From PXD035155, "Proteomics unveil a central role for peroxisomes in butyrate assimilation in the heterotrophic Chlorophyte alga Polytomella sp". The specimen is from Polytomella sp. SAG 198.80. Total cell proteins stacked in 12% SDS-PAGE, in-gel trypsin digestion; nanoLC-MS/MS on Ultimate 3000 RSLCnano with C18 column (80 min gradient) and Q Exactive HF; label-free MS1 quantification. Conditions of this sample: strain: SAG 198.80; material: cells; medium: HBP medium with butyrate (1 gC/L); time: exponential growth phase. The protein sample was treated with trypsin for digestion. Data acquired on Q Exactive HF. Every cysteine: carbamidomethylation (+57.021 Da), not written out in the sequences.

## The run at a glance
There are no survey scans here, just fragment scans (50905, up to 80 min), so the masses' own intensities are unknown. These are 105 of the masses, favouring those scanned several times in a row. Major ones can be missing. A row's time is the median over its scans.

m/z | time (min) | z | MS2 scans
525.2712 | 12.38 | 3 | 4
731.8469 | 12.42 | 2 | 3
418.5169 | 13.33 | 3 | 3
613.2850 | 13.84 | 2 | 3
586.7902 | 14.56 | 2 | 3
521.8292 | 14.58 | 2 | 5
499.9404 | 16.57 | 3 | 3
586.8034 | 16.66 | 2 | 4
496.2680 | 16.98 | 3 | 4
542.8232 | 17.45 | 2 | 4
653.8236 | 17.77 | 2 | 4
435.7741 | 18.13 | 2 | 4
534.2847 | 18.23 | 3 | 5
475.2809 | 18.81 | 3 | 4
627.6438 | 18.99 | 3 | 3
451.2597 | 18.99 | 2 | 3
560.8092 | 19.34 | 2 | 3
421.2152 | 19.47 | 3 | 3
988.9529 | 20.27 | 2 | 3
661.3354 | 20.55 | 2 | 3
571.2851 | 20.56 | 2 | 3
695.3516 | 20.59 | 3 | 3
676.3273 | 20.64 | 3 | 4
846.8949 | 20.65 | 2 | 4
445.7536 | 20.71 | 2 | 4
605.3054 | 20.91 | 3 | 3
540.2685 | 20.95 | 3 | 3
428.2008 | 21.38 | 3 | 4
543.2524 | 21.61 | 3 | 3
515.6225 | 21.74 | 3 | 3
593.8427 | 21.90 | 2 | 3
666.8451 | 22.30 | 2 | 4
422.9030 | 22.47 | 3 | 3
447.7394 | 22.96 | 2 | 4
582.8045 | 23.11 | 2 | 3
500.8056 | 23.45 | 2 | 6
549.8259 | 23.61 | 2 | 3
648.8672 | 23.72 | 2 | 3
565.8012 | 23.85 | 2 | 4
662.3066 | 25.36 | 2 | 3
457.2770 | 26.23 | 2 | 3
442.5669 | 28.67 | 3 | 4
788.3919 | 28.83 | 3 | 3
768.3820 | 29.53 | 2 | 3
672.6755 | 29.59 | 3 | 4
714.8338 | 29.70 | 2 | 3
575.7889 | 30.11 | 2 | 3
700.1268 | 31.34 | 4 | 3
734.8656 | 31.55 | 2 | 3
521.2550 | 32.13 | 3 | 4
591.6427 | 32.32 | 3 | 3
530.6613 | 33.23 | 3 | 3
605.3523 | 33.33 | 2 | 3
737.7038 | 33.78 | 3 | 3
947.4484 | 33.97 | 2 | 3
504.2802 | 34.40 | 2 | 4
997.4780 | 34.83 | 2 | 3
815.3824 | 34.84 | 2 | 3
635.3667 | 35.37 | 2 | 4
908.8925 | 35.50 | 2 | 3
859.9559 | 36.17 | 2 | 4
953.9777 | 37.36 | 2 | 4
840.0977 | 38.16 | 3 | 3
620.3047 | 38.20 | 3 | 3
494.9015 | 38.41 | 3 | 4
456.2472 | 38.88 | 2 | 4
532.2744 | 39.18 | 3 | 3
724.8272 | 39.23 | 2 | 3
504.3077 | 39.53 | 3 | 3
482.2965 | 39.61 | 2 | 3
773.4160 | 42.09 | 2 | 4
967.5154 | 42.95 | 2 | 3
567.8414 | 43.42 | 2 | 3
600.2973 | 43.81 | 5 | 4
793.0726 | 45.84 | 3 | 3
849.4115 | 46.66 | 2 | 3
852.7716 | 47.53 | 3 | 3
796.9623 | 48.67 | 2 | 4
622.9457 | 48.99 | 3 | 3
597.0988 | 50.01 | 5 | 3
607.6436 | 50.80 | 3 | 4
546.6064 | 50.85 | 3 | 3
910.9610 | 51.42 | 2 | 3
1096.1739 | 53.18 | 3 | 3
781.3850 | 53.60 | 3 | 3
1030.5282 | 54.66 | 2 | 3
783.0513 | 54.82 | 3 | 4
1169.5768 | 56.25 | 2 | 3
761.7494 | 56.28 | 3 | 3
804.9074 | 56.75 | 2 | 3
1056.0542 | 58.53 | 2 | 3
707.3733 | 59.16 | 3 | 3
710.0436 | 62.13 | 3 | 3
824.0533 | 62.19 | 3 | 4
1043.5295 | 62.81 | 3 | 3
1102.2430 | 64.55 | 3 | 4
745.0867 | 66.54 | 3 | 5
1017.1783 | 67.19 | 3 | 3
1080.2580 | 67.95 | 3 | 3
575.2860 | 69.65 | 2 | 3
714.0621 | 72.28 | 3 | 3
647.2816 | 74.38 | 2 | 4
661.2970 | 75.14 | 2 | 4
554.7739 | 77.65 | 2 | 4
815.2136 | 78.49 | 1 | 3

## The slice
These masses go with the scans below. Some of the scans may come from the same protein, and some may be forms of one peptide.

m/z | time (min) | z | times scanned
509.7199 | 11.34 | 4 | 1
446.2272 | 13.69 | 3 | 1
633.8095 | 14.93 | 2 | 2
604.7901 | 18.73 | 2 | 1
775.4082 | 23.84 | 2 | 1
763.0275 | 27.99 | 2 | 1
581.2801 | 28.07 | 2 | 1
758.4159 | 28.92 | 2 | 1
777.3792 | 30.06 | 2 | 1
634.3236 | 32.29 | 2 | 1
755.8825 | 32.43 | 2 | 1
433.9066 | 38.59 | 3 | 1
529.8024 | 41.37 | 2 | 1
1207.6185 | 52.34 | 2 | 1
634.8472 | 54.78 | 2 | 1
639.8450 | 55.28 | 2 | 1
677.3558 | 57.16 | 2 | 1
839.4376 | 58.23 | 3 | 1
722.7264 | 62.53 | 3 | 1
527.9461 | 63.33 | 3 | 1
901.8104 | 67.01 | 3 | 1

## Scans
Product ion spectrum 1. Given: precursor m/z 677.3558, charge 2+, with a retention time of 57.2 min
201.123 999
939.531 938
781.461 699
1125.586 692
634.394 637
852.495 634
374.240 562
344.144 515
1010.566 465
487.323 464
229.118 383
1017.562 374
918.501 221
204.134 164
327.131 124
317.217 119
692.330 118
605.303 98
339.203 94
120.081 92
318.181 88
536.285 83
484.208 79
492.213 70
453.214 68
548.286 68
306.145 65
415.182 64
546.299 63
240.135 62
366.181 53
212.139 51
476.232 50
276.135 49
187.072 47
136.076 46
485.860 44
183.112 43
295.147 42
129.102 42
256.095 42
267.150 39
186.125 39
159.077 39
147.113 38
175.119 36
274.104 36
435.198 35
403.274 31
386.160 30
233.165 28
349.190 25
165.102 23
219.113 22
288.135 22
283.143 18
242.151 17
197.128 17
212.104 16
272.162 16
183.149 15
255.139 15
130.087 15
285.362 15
Explained peaks: a2 (201.123), y9 (939.531), y7 (781.461), y11 (1125.586), y6 (634.394), y8 (852.495), y4 (374.240), b3 (344.144), y10 (1010.566), y5 (487.323), b2 (229.118), y2 (204.134), y3 (317.217), imm(F) (120.081), internal FLG (318.181), b5-H2O (484.208), internal SAFF (453.214), internal SAF (306.145), b4 (415.182), internal AFF (366.181), internal DA (187.072), y1-H2O (129.102), internal DAS-H2O (256.095), y2-H2O (186.125), internal AS (159.077), y1 (147.113), internal DAS (274.104), internal AF (219.113), internal SAF-H2O (288.135), y1-NH3 (130.087)
Proposed sequence: DLDASAFFLGLGK
How sure: 99%
Next best: none in contention

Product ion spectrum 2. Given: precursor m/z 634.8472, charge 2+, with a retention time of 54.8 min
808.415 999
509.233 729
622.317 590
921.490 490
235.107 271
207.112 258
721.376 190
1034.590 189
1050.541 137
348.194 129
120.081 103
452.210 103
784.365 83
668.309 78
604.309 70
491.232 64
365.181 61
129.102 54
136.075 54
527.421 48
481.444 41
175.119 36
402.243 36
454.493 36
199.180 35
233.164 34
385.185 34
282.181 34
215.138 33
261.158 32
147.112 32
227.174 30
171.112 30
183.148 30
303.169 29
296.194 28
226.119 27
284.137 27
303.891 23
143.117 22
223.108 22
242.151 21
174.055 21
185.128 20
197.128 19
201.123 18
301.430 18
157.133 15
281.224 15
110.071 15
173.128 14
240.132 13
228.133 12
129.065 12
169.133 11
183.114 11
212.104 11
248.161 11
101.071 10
Explained peaks: y7 (808.415), y4 (509.233), y5 (622.317), y8 (921.490), b2 (235.107), a2 (207.112), y6 (721.376), y9 (1034.590), b3 (348.194), imm(F) (120.081), y3 (452.210), y5-H2O (604.309), y2 (365.181), y1-H2O (129.102), internal LI-CO (199.180), internal FL-CO (233.164), internal FL (261.158), y1 (147.112), internal LI (227.174), internal LG (171.112), internal LG-CO (143.117), internal IS (201.123), internal IS-CO (173.128), internal IS-H2O (183.114)
Proposed sequence: SFLISVLGSW(diox)K
How sure: 90%
Next best: none in contention

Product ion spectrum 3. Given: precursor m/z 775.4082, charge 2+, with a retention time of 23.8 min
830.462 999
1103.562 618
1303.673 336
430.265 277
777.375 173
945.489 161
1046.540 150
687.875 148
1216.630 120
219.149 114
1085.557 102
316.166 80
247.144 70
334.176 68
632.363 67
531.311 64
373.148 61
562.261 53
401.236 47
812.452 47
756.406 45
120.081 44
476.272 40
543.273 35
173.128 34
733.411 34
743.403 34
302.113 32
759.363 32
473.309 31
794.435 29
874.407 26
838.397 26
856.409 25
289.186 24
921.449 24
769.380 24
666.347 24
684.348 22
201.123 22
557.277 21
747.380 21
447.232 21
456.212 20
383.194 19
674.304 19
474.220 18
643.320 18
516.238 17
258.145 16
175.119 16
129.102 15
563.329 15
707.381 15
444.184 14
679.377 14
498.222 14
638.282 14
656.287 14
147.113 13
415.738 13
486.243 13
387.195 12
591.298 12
Explained peaks: y8 (830.462), y11 (1103.562), y13 (1303.673), y4 (430.265), y9 (945.489), y10 (1046.540), y12 (1216.630), a2 (219.149), y11-H2O (1085.557), b3-H2O (316.166), b2 (247.144), b3 (334.176), y6 (632.363), y5 (531.311), y8-H2O (812.452), imm(F) (120.081), y11-H2O^2 (543.273), internal SL-CO (173.128), y7 (733.411), internal SL (201.123), internal SLG (258.145), y1-H2O (129.102), y1 (147.113), y8^2 (415.738)
Proposed sequence: FVSLGTDPTTTPSVK
How sure: 99%
Next best: none in contention

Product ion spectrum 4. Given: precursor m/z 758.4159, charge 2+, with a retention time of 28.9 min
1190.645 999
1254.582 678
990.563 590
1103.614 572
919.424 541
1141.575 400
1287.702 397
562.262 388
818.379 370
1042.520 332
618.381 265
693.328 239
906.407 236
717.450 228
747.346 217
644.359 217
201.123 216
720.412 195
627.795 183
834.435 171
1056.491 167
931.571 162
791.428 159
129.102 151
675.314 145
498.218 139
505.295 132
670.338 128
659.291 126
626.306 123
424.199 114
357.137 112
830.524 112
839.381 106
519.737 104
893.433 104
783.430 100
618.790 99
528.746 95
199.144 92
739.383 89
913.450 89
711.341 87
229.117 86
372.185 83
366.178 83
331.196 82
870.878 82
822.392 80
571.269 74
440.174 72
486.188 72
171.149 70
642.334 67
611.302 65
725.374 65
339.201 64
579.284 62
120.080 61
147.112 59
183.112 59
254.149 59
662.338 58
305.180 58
Explained peaks: y12 (1190.645), y11 (1103.614), y13 (1287.702), y6 (618.381), y7 (717.450), y13^2 (644.359), a2 (201.123), y9 (931.571), y1-H2O (129.102), y5 (505.295), internal PSGD (357.137), y8 (830.524), b2 (229.117), internal PSGDTL (571.269), y1 (147.112)
Proposed sequence: EVPSGDTLVISATVK
How sure: 99%
Next best: none in contention

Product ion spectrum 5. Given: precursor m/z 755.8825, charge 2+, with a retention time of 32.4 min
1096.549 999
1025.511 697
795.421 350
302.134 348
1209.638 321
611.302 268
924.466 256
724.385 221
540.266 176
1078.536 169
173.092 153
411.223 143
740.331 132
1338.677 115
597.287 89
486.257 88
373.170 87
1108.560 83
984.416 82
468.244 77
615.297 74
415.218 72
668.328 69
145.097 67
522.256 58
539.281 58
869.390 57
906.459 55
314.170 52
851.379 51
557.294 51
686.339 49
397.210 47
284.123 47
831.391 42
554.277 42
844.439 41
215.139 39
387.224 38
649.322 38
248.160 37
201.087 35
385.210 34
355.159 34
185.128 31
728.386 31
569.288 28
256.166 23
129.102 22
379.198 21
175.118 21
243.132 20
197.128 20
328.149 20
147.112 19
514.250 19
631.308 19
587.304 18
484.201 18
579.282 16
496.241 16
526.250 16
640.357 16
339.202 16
Explained peaks: y10 (1096.549), y9 (1025.511), y7 (795.421), b3 (302.134), y11 (1209.638), y5 (611.302), y8 (924.466), y6 (724.385), y4 (540.266), y10-H2O (1078.536), b2 (173.092), y3 (411.223), y12 (1338.677), b5 (486.257), internal ATEA (373.170), b5-H2O (468.244), b4 (415.218), a2 (145.097), y4-H2O (522.256), y8-H2O (906.459), internal AEI (314.170), b4-H2O (397.210), b3-H2O (284.123), internal EI-CO (215.139), a4 (387.224), y2 (248.160), internal AE (201.087), internal AEIA (385.210), internal IA (185.128), b6-H2O (569.288), internal ALA (256.166), y1-H2O (129.102), internal EI (243.132), y1 (147.112), b6 (587.304)
Proposed sequence: TAEIATEALAEYTK
How sure: 99%
Next best: none in contention

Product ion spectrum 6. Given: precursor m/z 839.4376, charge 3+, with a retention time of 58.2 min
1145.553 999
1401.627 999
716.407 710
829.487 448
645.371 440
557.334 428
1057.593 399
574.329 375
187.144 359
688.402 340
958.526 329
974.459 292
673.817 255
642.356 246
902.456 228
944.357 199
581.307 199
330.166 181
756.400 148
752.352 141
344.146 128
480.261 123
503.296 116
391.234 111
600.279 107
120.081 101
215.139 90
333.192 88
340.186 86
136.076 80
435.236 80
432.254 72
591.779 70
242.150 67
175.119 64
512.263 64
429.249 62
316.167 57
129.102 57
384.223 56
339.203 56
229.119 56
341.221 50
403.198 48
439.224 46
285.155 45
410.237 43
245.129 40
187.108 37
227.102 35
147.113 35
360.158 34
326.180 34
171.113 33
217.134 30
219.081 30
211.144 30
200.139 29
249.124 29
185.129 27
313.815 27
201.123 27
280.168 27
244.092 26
Explained peaks: y8 (716.407), y9 (829.487), y7 (645.371), y11 (1057.593), y6 (574.329), y10 (958.526), b14^2 (673.817), y5 (503.296), b13^2 (600.279), imm(F) (120.081), y4 (432.254), b13-NH3^2 (591.779), b3 (242.150), y1 (175.119), b5 (384.223), internal AAAA (285.155), b2 (171.113), internal GEG (244.092)
Proposed sequence: VAAAAAGEGEKEDFLVELAAAAASVR
How sure: 99%
Next best: none in contention
Further peaks fit a co-eluting peptide: TLDMLDDLAKAEGGEDYVTFWK, charge 3, m/z 839.73; its peaks: y1 (147.113), b2 (215.139), b3 (330.166), y2 (333.192), y3 (480.261), y4 (581.307), y12 (1401.627)

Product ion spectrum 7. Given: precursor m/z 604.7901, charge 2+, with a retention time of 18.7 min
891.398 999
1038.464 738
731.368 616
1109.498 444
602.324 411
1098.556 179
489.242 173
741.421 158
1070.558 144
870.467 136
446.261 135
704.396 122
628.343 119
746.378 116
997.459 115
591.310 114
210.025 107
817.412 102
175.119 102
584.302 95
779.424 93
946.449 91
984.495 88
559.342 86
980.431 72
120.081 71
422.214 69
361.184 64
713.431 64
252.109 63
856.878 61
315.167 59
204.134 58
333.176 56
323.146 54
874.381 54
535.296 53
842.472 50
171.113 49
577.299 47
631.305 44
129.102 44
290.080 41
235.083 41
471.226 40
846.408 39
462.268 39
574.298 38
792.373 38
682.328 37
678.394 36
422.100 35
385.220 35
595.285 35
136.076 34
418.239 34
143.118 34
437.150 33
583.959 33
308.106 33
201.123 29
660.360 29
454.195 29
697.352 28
Explained peaks: y7 (891.398), y8 (1038.464), y6 (731.368), y9 (1109.498), y5 (602.324), y4 (489.242), y1 (175.119), imm(F) (120.081), y3 (361.184), b2 (171.113), internal CE (290.080), y4-H2O (471.226), a2 (143.118), internal FCE (437.150), internal FC (308.106)
Proposed sequence: VAFCEIQADR
How sure: 99%
Next best: none in contention

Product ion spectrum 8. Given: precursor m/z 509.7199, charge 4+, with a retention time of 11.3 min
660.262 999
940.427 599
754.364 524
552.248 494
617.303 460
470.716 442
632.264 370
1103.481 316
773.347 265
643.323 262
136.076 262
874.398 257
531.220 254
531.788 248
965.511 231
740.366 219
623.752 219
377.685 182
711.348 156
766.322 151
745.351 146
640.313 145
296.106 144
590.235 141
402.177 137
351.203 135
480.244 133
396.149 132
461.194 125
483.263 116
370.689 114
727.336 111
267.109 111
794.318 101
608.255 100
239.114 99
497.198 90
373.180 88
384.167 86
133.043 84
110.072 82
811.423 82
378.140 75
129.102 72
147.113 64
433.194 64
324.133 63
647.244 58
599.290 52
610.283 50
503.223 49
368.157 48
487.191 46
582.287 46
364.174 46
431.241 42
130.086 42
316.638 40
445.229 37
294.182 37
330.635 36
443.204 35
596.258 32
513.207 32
Explained peaks: b5 (660.262), y8 (940.427), y6 (754.364), y9^2 (552.248), y5 (617.303), y8^2 (470.716), y10^2 (632.264), y9 (1103.481), b6 (773.347), imm(Y) (136.076), b4 (531.220), y10-NH3^2 (623.752), y6^2 (377.685), a6 (745.351), b3 (402.177), y3 (351.203), y4 (480.244), internal HEE (396.149), internal HE (267.109), internal TH (239.114), internal THEE (497.198), b3-H2O (384.167), imm(C(cam)) (133.043), imm(H) (110.072), internal HEE-H2O (378.140), y1-H2O (129.102), y1 (147.113), internal GEH (324.133), y5-H2O (599.290), a4 (503.223), internal THE (368.157), internal YGEH (487.191), y1-NH3 (130.086), y2 (294.182), b5^2 (330.635), b4-H2O (513.207)
Proposed sequence: YTHEEICYGEHHEGFK
How sure: 99%
Next best: none in contention

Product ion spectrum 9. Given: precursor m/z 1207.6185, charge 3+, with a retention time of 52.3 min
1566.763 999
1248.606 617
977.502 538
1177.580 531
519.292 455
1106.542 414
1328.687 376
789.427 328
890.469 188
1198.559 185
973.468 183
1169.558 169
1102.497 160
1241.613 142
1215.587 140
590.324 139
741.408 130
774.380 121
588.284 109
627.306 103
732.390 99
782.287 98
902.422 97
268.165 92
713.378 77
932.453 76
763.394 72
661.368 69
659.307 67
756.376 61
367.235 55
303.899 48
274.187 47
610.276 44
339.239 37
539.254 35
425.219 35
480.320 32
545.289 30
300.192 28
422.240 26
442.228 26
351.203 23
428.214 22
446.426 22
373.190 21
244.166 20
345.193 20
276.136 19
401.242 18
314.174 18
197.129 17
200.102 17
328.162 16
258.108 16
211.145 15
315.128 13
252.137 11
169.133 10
Explained peaks: none made
Proposed sequence: no confident match

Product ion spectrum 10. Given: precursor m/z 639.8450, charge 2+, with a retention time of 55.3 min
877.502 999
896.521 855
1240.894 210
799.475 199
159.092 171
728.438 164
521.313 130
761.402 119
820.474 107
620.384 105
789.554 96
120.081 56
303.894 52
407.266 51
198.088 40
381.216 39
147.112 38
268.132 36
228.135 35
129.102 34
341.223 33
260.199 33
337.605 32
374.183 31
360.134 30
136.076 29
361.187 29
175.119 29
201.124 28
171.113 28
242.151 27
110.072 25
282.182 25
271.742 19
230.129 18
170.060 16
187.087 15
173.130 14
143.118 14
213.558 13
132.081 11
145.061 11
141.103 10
Explained peaks: y8 (877.502), imm(W) (159.092), y4 (521.313), y5 (620.384), imm(F) (120.081), y3 (407.266), b3-H2O (198.088), y1 (147.112), y1-H2O (129.102), y2 (260.199), internal VNF (361.187), internal SL (201.124), internal SL-CO (173.130), b2 (145.061)
Proposed sequence: GSAWGSLVNFLK
How sure: 99%
Next best: none in contention

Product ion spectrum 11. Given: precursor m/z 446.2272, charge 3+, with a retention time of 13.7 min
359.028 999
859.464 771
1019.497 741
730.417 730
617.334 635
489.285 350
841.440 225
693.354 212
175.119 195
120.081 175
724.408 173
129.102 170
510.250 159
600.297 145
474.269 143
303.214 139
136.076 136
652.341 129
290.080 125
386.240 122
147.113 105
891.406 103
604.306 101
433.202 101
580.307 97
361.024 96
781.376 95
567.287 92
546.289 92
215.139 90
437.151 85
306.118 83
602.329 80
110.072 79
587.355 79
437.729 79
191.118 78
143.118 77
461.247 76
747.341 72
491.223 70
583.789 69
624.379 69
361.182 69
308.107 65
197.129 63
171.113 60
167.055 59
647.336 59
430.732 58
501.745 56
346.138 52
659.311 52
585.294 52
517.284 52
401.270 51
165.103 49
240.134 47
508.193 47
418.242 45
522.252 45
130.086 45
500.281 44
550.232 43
Compared with scan 7, this peptide measures about 128.09 Da heavier. Recurring here: scan 7's b2. Shifted by that mass: that scan's y1 to 303.214 (y2 here), y4 to 617.334 (y5 here), y5 to 730.417 (y6 here), y6 to 859.464 (y7 here), y7 to 1019.497 (y8 here).
Explained peaks: y7 (859.464), y8 (1019.497), y6 (730.417), y5 (617.334), imm(F) (120.081), y1-H2O (129.102), y8^2 (510.250), y2 (303.214), internal CE (290.080), y1 (147.113), internal FCE (437.151), a2 (143.118), y9^2 (583.789), internal FC (308.107), b2 (171.113), y3 (418.242), y1-NH3 (130.086), internal FCEI (550.232)
Proposed sequence: VAFCEIQADRK
How sure: 99%
Next best: none in contention

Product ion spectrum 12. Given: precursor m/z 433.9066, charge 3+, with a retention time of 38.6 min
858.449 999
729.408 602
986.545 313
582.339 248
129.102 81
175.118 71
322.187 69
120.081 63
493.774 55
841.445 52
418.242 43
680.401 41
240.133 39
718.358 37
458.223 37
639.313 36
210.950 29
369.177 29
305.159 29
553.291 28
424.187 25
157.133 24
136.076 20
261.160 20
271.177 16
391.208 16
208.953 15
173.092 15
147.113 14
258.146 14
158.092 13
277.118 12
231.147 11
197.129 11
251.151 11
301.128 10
Explained peaks: y6 (858.449), y5 (729.408), y7 (986.545), y4 (582.339), y1 (175.118), y2 (322.187), imm(F) (120.081), y7^2 (493.774), y3-NH3 (418.242), internal EK-H2O (240.133), internal AEKE (458.223), y2-NH3 (305.159), b5-H2O (553.291), internal EFF (424.187), a2 (157.133), internal FL (261.160), internal EK (258.146), y1-NH3 (158.092), internal EF (277.118)
Proposed sequence: LAEKEFFLFR
How sure: 99%
Next best: none in contention

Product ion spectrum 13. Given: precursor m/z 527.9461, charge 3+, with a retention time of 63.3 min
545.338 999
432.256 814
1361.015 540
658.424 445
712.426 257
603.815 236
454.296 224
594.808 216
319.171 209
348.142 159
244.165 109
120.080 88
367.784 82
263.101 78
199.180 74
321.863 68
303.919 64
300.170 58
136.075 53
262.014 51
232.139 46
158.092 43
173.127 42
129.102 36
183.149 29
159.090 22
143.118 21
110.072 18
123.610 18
Explained peaks: none made
Proposed sequence: no peptide assigned

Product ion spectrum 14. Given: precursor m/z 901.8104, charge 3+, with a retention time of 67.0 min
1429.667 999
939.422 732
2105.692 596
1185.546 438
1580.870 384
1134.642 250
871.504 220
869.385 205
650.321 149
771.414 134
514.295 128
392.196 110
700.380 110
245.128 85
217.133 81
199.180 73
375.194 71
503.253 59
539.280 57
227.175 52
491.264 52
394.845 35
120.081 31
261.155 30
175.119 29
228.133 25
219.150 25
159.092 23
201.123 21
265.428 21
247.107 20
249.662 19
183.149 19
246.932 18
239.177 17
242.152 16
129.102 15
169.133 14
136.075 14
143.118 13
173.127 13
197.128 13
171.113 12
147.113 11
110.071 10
Explained peaks: y11 (1429.667), y7 (939.422), y9 (1185.546), y5 (650.321), internal PFF (392.196), internal PF (245.128), internal PF-CO (217.133), a2 (199.180), y3 (375.194), y4 (503.253), b2 (227.175), internal PFFV (491.264), imm(F) (120.081), y2 (261.155), internal GLG (228.133), imm(W) (159.092), internal TV (201.123), y1-H2O (129.102), imm(Y) (136.075), internal GL-CO (143.118), internal TV-CO (173.127), internal GL (171.113), y1 (147.113)
Proposed sequence: IIATATYTVGLGLPFFVAW(diox)FQNNK
How sure: 40%
Next best: something unlisted (confidence 60%)

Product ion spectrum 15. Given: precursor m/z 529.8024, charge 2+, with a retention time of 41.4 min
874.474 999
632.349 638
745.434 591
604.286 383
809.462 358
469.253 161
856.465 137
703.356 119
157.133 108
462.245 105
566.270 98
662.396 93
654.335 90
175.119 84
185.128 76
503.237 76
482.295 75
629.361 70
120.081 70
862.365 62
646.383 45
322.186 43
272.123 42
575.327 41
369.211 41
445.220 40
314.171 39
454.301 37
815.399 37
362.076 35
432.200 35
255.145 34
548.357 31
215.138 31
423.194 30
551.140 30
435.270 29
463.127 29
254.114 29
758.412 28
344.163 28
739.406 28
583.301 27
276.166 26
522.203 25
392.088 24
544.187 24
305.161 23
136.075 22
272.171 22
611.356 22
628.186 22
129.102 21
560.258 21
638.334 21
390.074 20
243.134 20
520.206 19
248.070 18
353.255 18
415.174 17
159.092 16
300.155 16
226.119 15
Explained peaks: y7 (874.474), y5 (632.349), y6 (745.434), y7-H2O (856.465), a2 (157.133), y3 (462.245), y1 (175.119), b2 (185.128), y4 (575.327), y3-NH3 (445.220), b3 (314.171), internal LE-CO (215.138), y2 (276.166), internal LE (243.134), imm(W) (159.092), internal ELG (300.155)
Proposed sequence: ALELGLWTR
How sure: 99%
Next best: none in contention

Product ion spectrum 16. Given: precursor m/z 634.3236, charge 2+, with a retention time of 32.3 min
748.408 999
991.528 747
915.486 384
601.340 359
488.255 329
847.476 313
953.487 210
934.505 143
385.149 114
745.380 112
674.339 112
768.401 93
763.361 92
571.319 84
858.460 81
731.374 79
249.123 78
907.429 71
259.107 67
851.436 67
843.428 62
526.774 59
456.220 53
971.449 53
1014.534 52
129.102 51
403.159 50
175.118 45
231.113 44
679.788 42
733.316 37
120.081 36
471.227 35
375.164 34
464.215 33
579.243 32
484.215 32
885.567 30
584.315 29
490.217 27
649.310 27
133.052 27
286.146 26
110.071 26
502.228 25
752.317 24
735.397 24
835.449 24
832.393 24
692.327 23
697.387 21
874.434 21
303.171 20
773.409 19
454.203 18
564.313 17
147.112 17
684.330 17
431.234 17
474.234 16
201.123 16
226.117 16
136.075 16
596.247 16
Explained peaks: y6 (748.408), y9 (991.528), y5 (601.340), y4 (488.255), y7 (847.476), y8 (934.505), y6-NH3 (731.374), a2 (249.123), b2-H2O (259.107), b4-H2O (403.159), y1 (175.118), imm(F) (120.081), y4-NH3 (471.227), y5-NH3 (584.315), y2-NH3 (286.146), b5-H2O (502.228), y3 (431.234)
Proposed sequence: EFGSVFLGQQR
How sure: 99%
Next best: none in contention

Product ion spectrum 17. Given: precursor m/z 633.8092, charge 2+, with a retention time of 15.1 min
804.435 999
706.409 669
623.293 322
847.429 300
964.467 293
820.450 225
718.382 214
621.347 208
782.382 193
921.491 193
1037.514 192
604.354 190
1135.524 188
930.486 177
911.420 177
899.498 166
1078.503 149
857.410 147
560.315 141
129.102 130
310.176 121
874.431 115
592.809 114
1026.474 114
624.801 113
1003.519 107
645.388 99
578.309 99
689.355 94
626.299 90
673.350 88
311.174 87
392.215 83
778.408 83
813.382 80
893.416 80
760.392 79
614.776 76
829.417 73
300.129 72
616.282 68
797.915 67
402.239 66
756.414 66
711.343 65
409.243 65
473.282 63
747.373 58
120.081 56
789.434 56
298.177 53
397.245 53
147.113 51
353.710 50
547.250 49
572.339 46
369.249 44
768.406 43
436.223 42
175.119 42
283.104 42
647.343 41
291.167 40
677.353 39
Explained peaks: y7 (804.435), parent-H2O^2 (623.293), y8 (964.467), y10 (1135.524), y9 (1078.503), y5 (560.315), b3 (300.129), y3 (402.239), y4 (473.282), imm(F) (120.081), y1 (175.119), b3-NH3 (283.104)
Proposed sequence: QGNCPFSAVQR with an M+3 precursor
How sure: 90%
Next best: none in contention

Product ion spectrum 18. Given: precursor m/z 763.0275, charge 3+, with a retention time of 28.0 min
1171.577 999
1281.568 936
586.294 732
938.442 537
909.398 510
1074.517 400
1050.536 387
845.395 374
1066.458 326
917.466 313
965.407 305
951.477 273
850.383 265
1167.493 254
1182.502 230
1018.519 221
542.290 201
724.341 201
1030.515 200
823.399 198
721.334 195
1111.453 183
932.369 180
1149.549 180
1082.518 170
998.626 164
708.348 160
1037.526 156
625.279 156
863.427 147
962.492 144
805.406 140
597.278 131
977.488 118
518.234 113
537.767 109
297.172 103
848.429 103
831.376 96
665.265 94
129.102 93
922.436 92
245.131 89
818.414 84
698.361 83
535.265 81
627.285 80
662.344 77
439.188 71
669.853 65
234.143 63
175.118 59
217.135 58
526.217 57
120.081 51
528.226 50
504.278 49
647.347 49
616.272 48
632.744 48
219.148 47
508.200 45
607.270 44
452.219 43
Explained peaks: y11 (1171.577), y11^2 (586.294), y10 (1074.517), b8 (932.369), internal PPEDSV (625.279), y10^2 (537.767), y8 (848.429), y1-H2O (129.102), y2 (234.143), internal PEDSV (528.226)
Proposed sequence: WNEASSQELAPPEDSVVVDSK
How sure: 90%
Next best: none in contention

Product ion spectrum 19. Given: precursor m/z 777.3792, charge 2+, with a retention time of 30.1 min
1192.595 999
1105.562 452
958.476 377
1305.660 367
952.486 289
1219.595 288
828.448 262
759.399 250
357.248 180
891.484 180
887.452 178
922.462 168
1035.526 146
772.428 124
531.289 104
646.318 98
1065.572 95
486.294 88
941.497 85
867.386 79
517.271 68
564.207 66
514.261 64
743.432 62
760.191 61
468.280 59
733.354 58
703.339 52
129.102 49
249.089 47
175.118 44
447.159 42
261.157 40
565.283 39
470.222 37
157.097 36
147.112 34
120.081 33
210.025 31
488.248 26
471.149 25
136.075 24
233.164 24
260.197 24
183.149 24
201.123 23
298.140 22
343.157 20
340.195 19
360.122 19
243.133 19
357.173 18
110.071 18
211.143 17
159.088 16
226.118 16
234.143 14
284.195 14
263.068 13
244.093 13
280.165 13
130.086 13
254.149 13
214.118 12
Explained peaks: y11 (1192.595), y10 (1105.562), y9 (958.476), y12 (1305.660), y8 (887.452), y7 (772.428), y5 (531.289), y5-NH3 (514.261), b2 (249.089), y1 (175.118), imm(F) (120.081), internal LP-CO (183.149), internal IS (201.123), internal DQL (357.173), internal LP (211.143), internal DQ (244.093)
Proposed sequence: M(ox)TISFADQLPTASR
How sure: 90%
Next best: none in contention

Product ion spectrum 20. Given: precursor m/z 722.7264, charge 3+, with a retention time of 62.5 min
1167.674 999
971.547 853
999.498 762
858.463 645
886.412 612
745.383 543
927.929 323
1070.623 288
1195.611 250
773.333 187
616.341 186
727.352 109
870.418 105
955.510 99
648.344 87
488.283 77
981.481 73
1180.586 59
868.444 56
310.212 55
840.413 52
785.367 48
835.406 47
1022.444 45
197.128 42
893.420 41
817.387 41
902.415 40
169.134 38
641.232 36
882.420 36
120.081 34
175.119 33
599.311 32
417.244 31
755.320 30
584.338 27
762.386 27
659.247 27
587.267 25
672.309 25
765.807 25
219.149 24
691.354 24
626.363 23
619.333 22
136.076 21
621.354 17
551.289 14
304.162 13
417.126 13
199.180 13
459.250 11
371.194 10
Explained peaks: y10 (1167.674), y8 (971.547), b9 (999.498), y7 (858.463), b8 (886.412), y6 (745.383), y9 (1070.623), b11 (1195.611), b7 (773.333), y5 (616.341), y4 (488.283), b9-H2O (981.481), internal LPV (310.212), internal PV (197.128), internal PV-CO (169.134), y1 (175.119), y5-NH3 (599.311), y3 (417.244), b7-H2O (755.320), y10^2 (584.338), b5 (587.267), y2 (304.162), internal DDEG (417.126), internal IEQ (371.194)
Proposed sequence: KVEDDEGLLPVLIEQALER
How sure: 99%
Next best: none in contention

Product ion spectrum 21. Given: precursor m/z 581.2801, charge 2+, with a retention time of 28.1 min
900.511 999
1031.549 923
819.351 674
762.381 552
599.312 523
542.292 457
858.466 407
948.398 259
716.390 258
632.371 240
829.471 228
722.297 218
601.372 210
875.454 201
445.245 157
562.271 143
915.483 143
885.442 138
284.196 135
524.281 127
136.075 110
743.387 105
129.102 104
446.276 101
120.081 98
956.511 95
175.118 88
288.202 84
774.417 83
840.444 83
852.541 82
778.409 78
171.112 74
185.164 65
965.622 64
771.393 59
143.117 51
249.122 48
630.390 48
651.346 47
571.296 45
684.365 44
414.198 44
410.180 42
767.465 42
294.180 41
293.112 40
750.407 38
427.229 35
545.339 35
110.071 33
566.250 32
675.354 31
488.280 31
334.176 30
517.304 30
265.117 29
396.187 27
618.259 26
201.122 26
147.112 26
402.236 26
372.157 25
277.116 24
Explained peaks: y7 (885.442), imm(Y) (136.075), y1-H2O (129.102), imm(F) (120.081), y6 (771.393), a2 (249.122), y5 (684.365), y2 (294.180), y5-NH3^2 (334.176), y1 (147.112), b2 (277.116)
Proposed sequence: FENSLNYFK
How sure: 90%
Next best: none in contention
Further peaks fit a co-eluting peptide: GILLYGPPGSGK, charge 2, m/z 579.83; its peaks: b2 (171.112), b3 (284.196), y6 (542.292), y7 (599.312), y9 (875.454)

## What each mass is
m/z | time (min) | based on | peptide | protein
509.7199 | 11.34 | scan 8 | YTHEEICYGEHHEGFK | Uncharacterized protein (A0A7S0YB30)
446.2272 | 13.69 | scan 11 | VAFCEIQADRK | XRRM domain-containing protein (A0A6U0U6J6)
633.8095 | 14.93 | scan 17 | QGNCPFSAVQR with an M+3 precursor | VHS domain-containing protein (A0A7S0YBW1)
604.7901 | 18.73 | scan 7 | VAFCEIQADR | XRRM domain-containing protein (A0A6U0U6J6)
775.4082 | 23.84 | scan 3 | FVSLGTDPTTTPSVK | VHS domain-containing protein (A0A7S0YBW1)
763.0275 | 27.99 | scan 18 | WNEASSQELAPPEDSVVVDSK | VHS domain-containing protein (A0A7S0YBW1)
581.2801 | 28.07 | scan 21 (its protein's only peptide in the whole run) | FENSLNYFK | Protein arginine methyltransferase NDUFAF7 (A0A7S0Y9Z6) (rests on one peptide)
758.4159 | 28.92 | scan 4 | EVPSGDTLVISATVK | TNase-like domain-containing protein (A0A7S0YB02)
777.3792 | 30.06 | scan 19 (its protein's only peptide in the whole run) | M(ox)TISFADQLPTASR | Uncharacterized protein (A0A7S0VU82) (rests on one peptide)
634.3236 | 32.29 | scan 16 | EFGSVFLGQQR | TNase-like domain-containing protein (A0A7S0YB02)
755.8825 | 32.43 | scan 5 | TAEIATEALAEYTK | XRRM domain-containing protein (A0A6U0U6J6)
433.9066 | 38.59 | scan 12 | LAEKEFFLFR | Protein groES (A0A7S0V5Z7)
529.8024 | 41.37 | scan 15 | ALELGLWTR | TNase-like domain-containing protein (A0A7S0YB02)
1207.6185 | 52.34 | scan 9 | unlabelled | -
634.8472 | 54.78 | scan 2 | SFLISVLGSW(diox)K | VHS domain-containing protein (A0A7S0YBW1)
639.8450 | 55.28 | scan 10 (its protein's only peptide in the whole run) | GSAWGSLVNFLK | Uncharacterized protein (A0A7S0YCR5) (rests on one peptide)
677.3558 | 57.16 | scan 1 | DLDASAFFLGLGK | TNase-like domain-containing protein (A0A7S0YB02)
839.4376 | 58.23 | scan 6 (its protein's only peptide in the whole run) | VAAAAAGEGEKEDFLVELAAAAASVR | Uncharacterized protein (A0A7S0V851) (rests on one peptide)
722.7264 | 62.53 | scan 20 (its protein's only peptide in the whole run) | KVEDDEGLLPVLIEQALER | Aquaporin (A0A7S0Y899) (rests on one peptide)
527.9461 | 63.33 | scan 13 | unlabelled | -
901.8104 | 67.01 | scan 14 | IIATATYTVGLGLPFFVAW(diox)FQNNK (only a guess) | Uncharacterized protein (A0A7S0YB30), if the peptide is right

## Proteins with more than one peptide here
- Scans 1, 4, 15 and 16: 4 peptides of TNase-like domain-containing protein (PPAR00522_LOCUS2968, A0A7S0YB02, Polytomella parva). These scans cover residues 12-26, 89-99, 142-150 and 164-176 of its 553 residues.
- Scans 2, 3, 17 and 18: 4 peptides of VHS domain-containing protein (PPAR00522_LOCUS4431, A0A7S0YBW1, Polytomella parva). These scans cover residues 108-133, 277-287 and 339-359 of its 383 residues.
- Scans 5, 7 and 11: 3 peptides of XRRM domain-containing protein (PPAR00522_LOCUS3562, A0A6U0U6J6, Polytomella parva). These scans cover residues 44-54 and 62-75 of its 156 residues.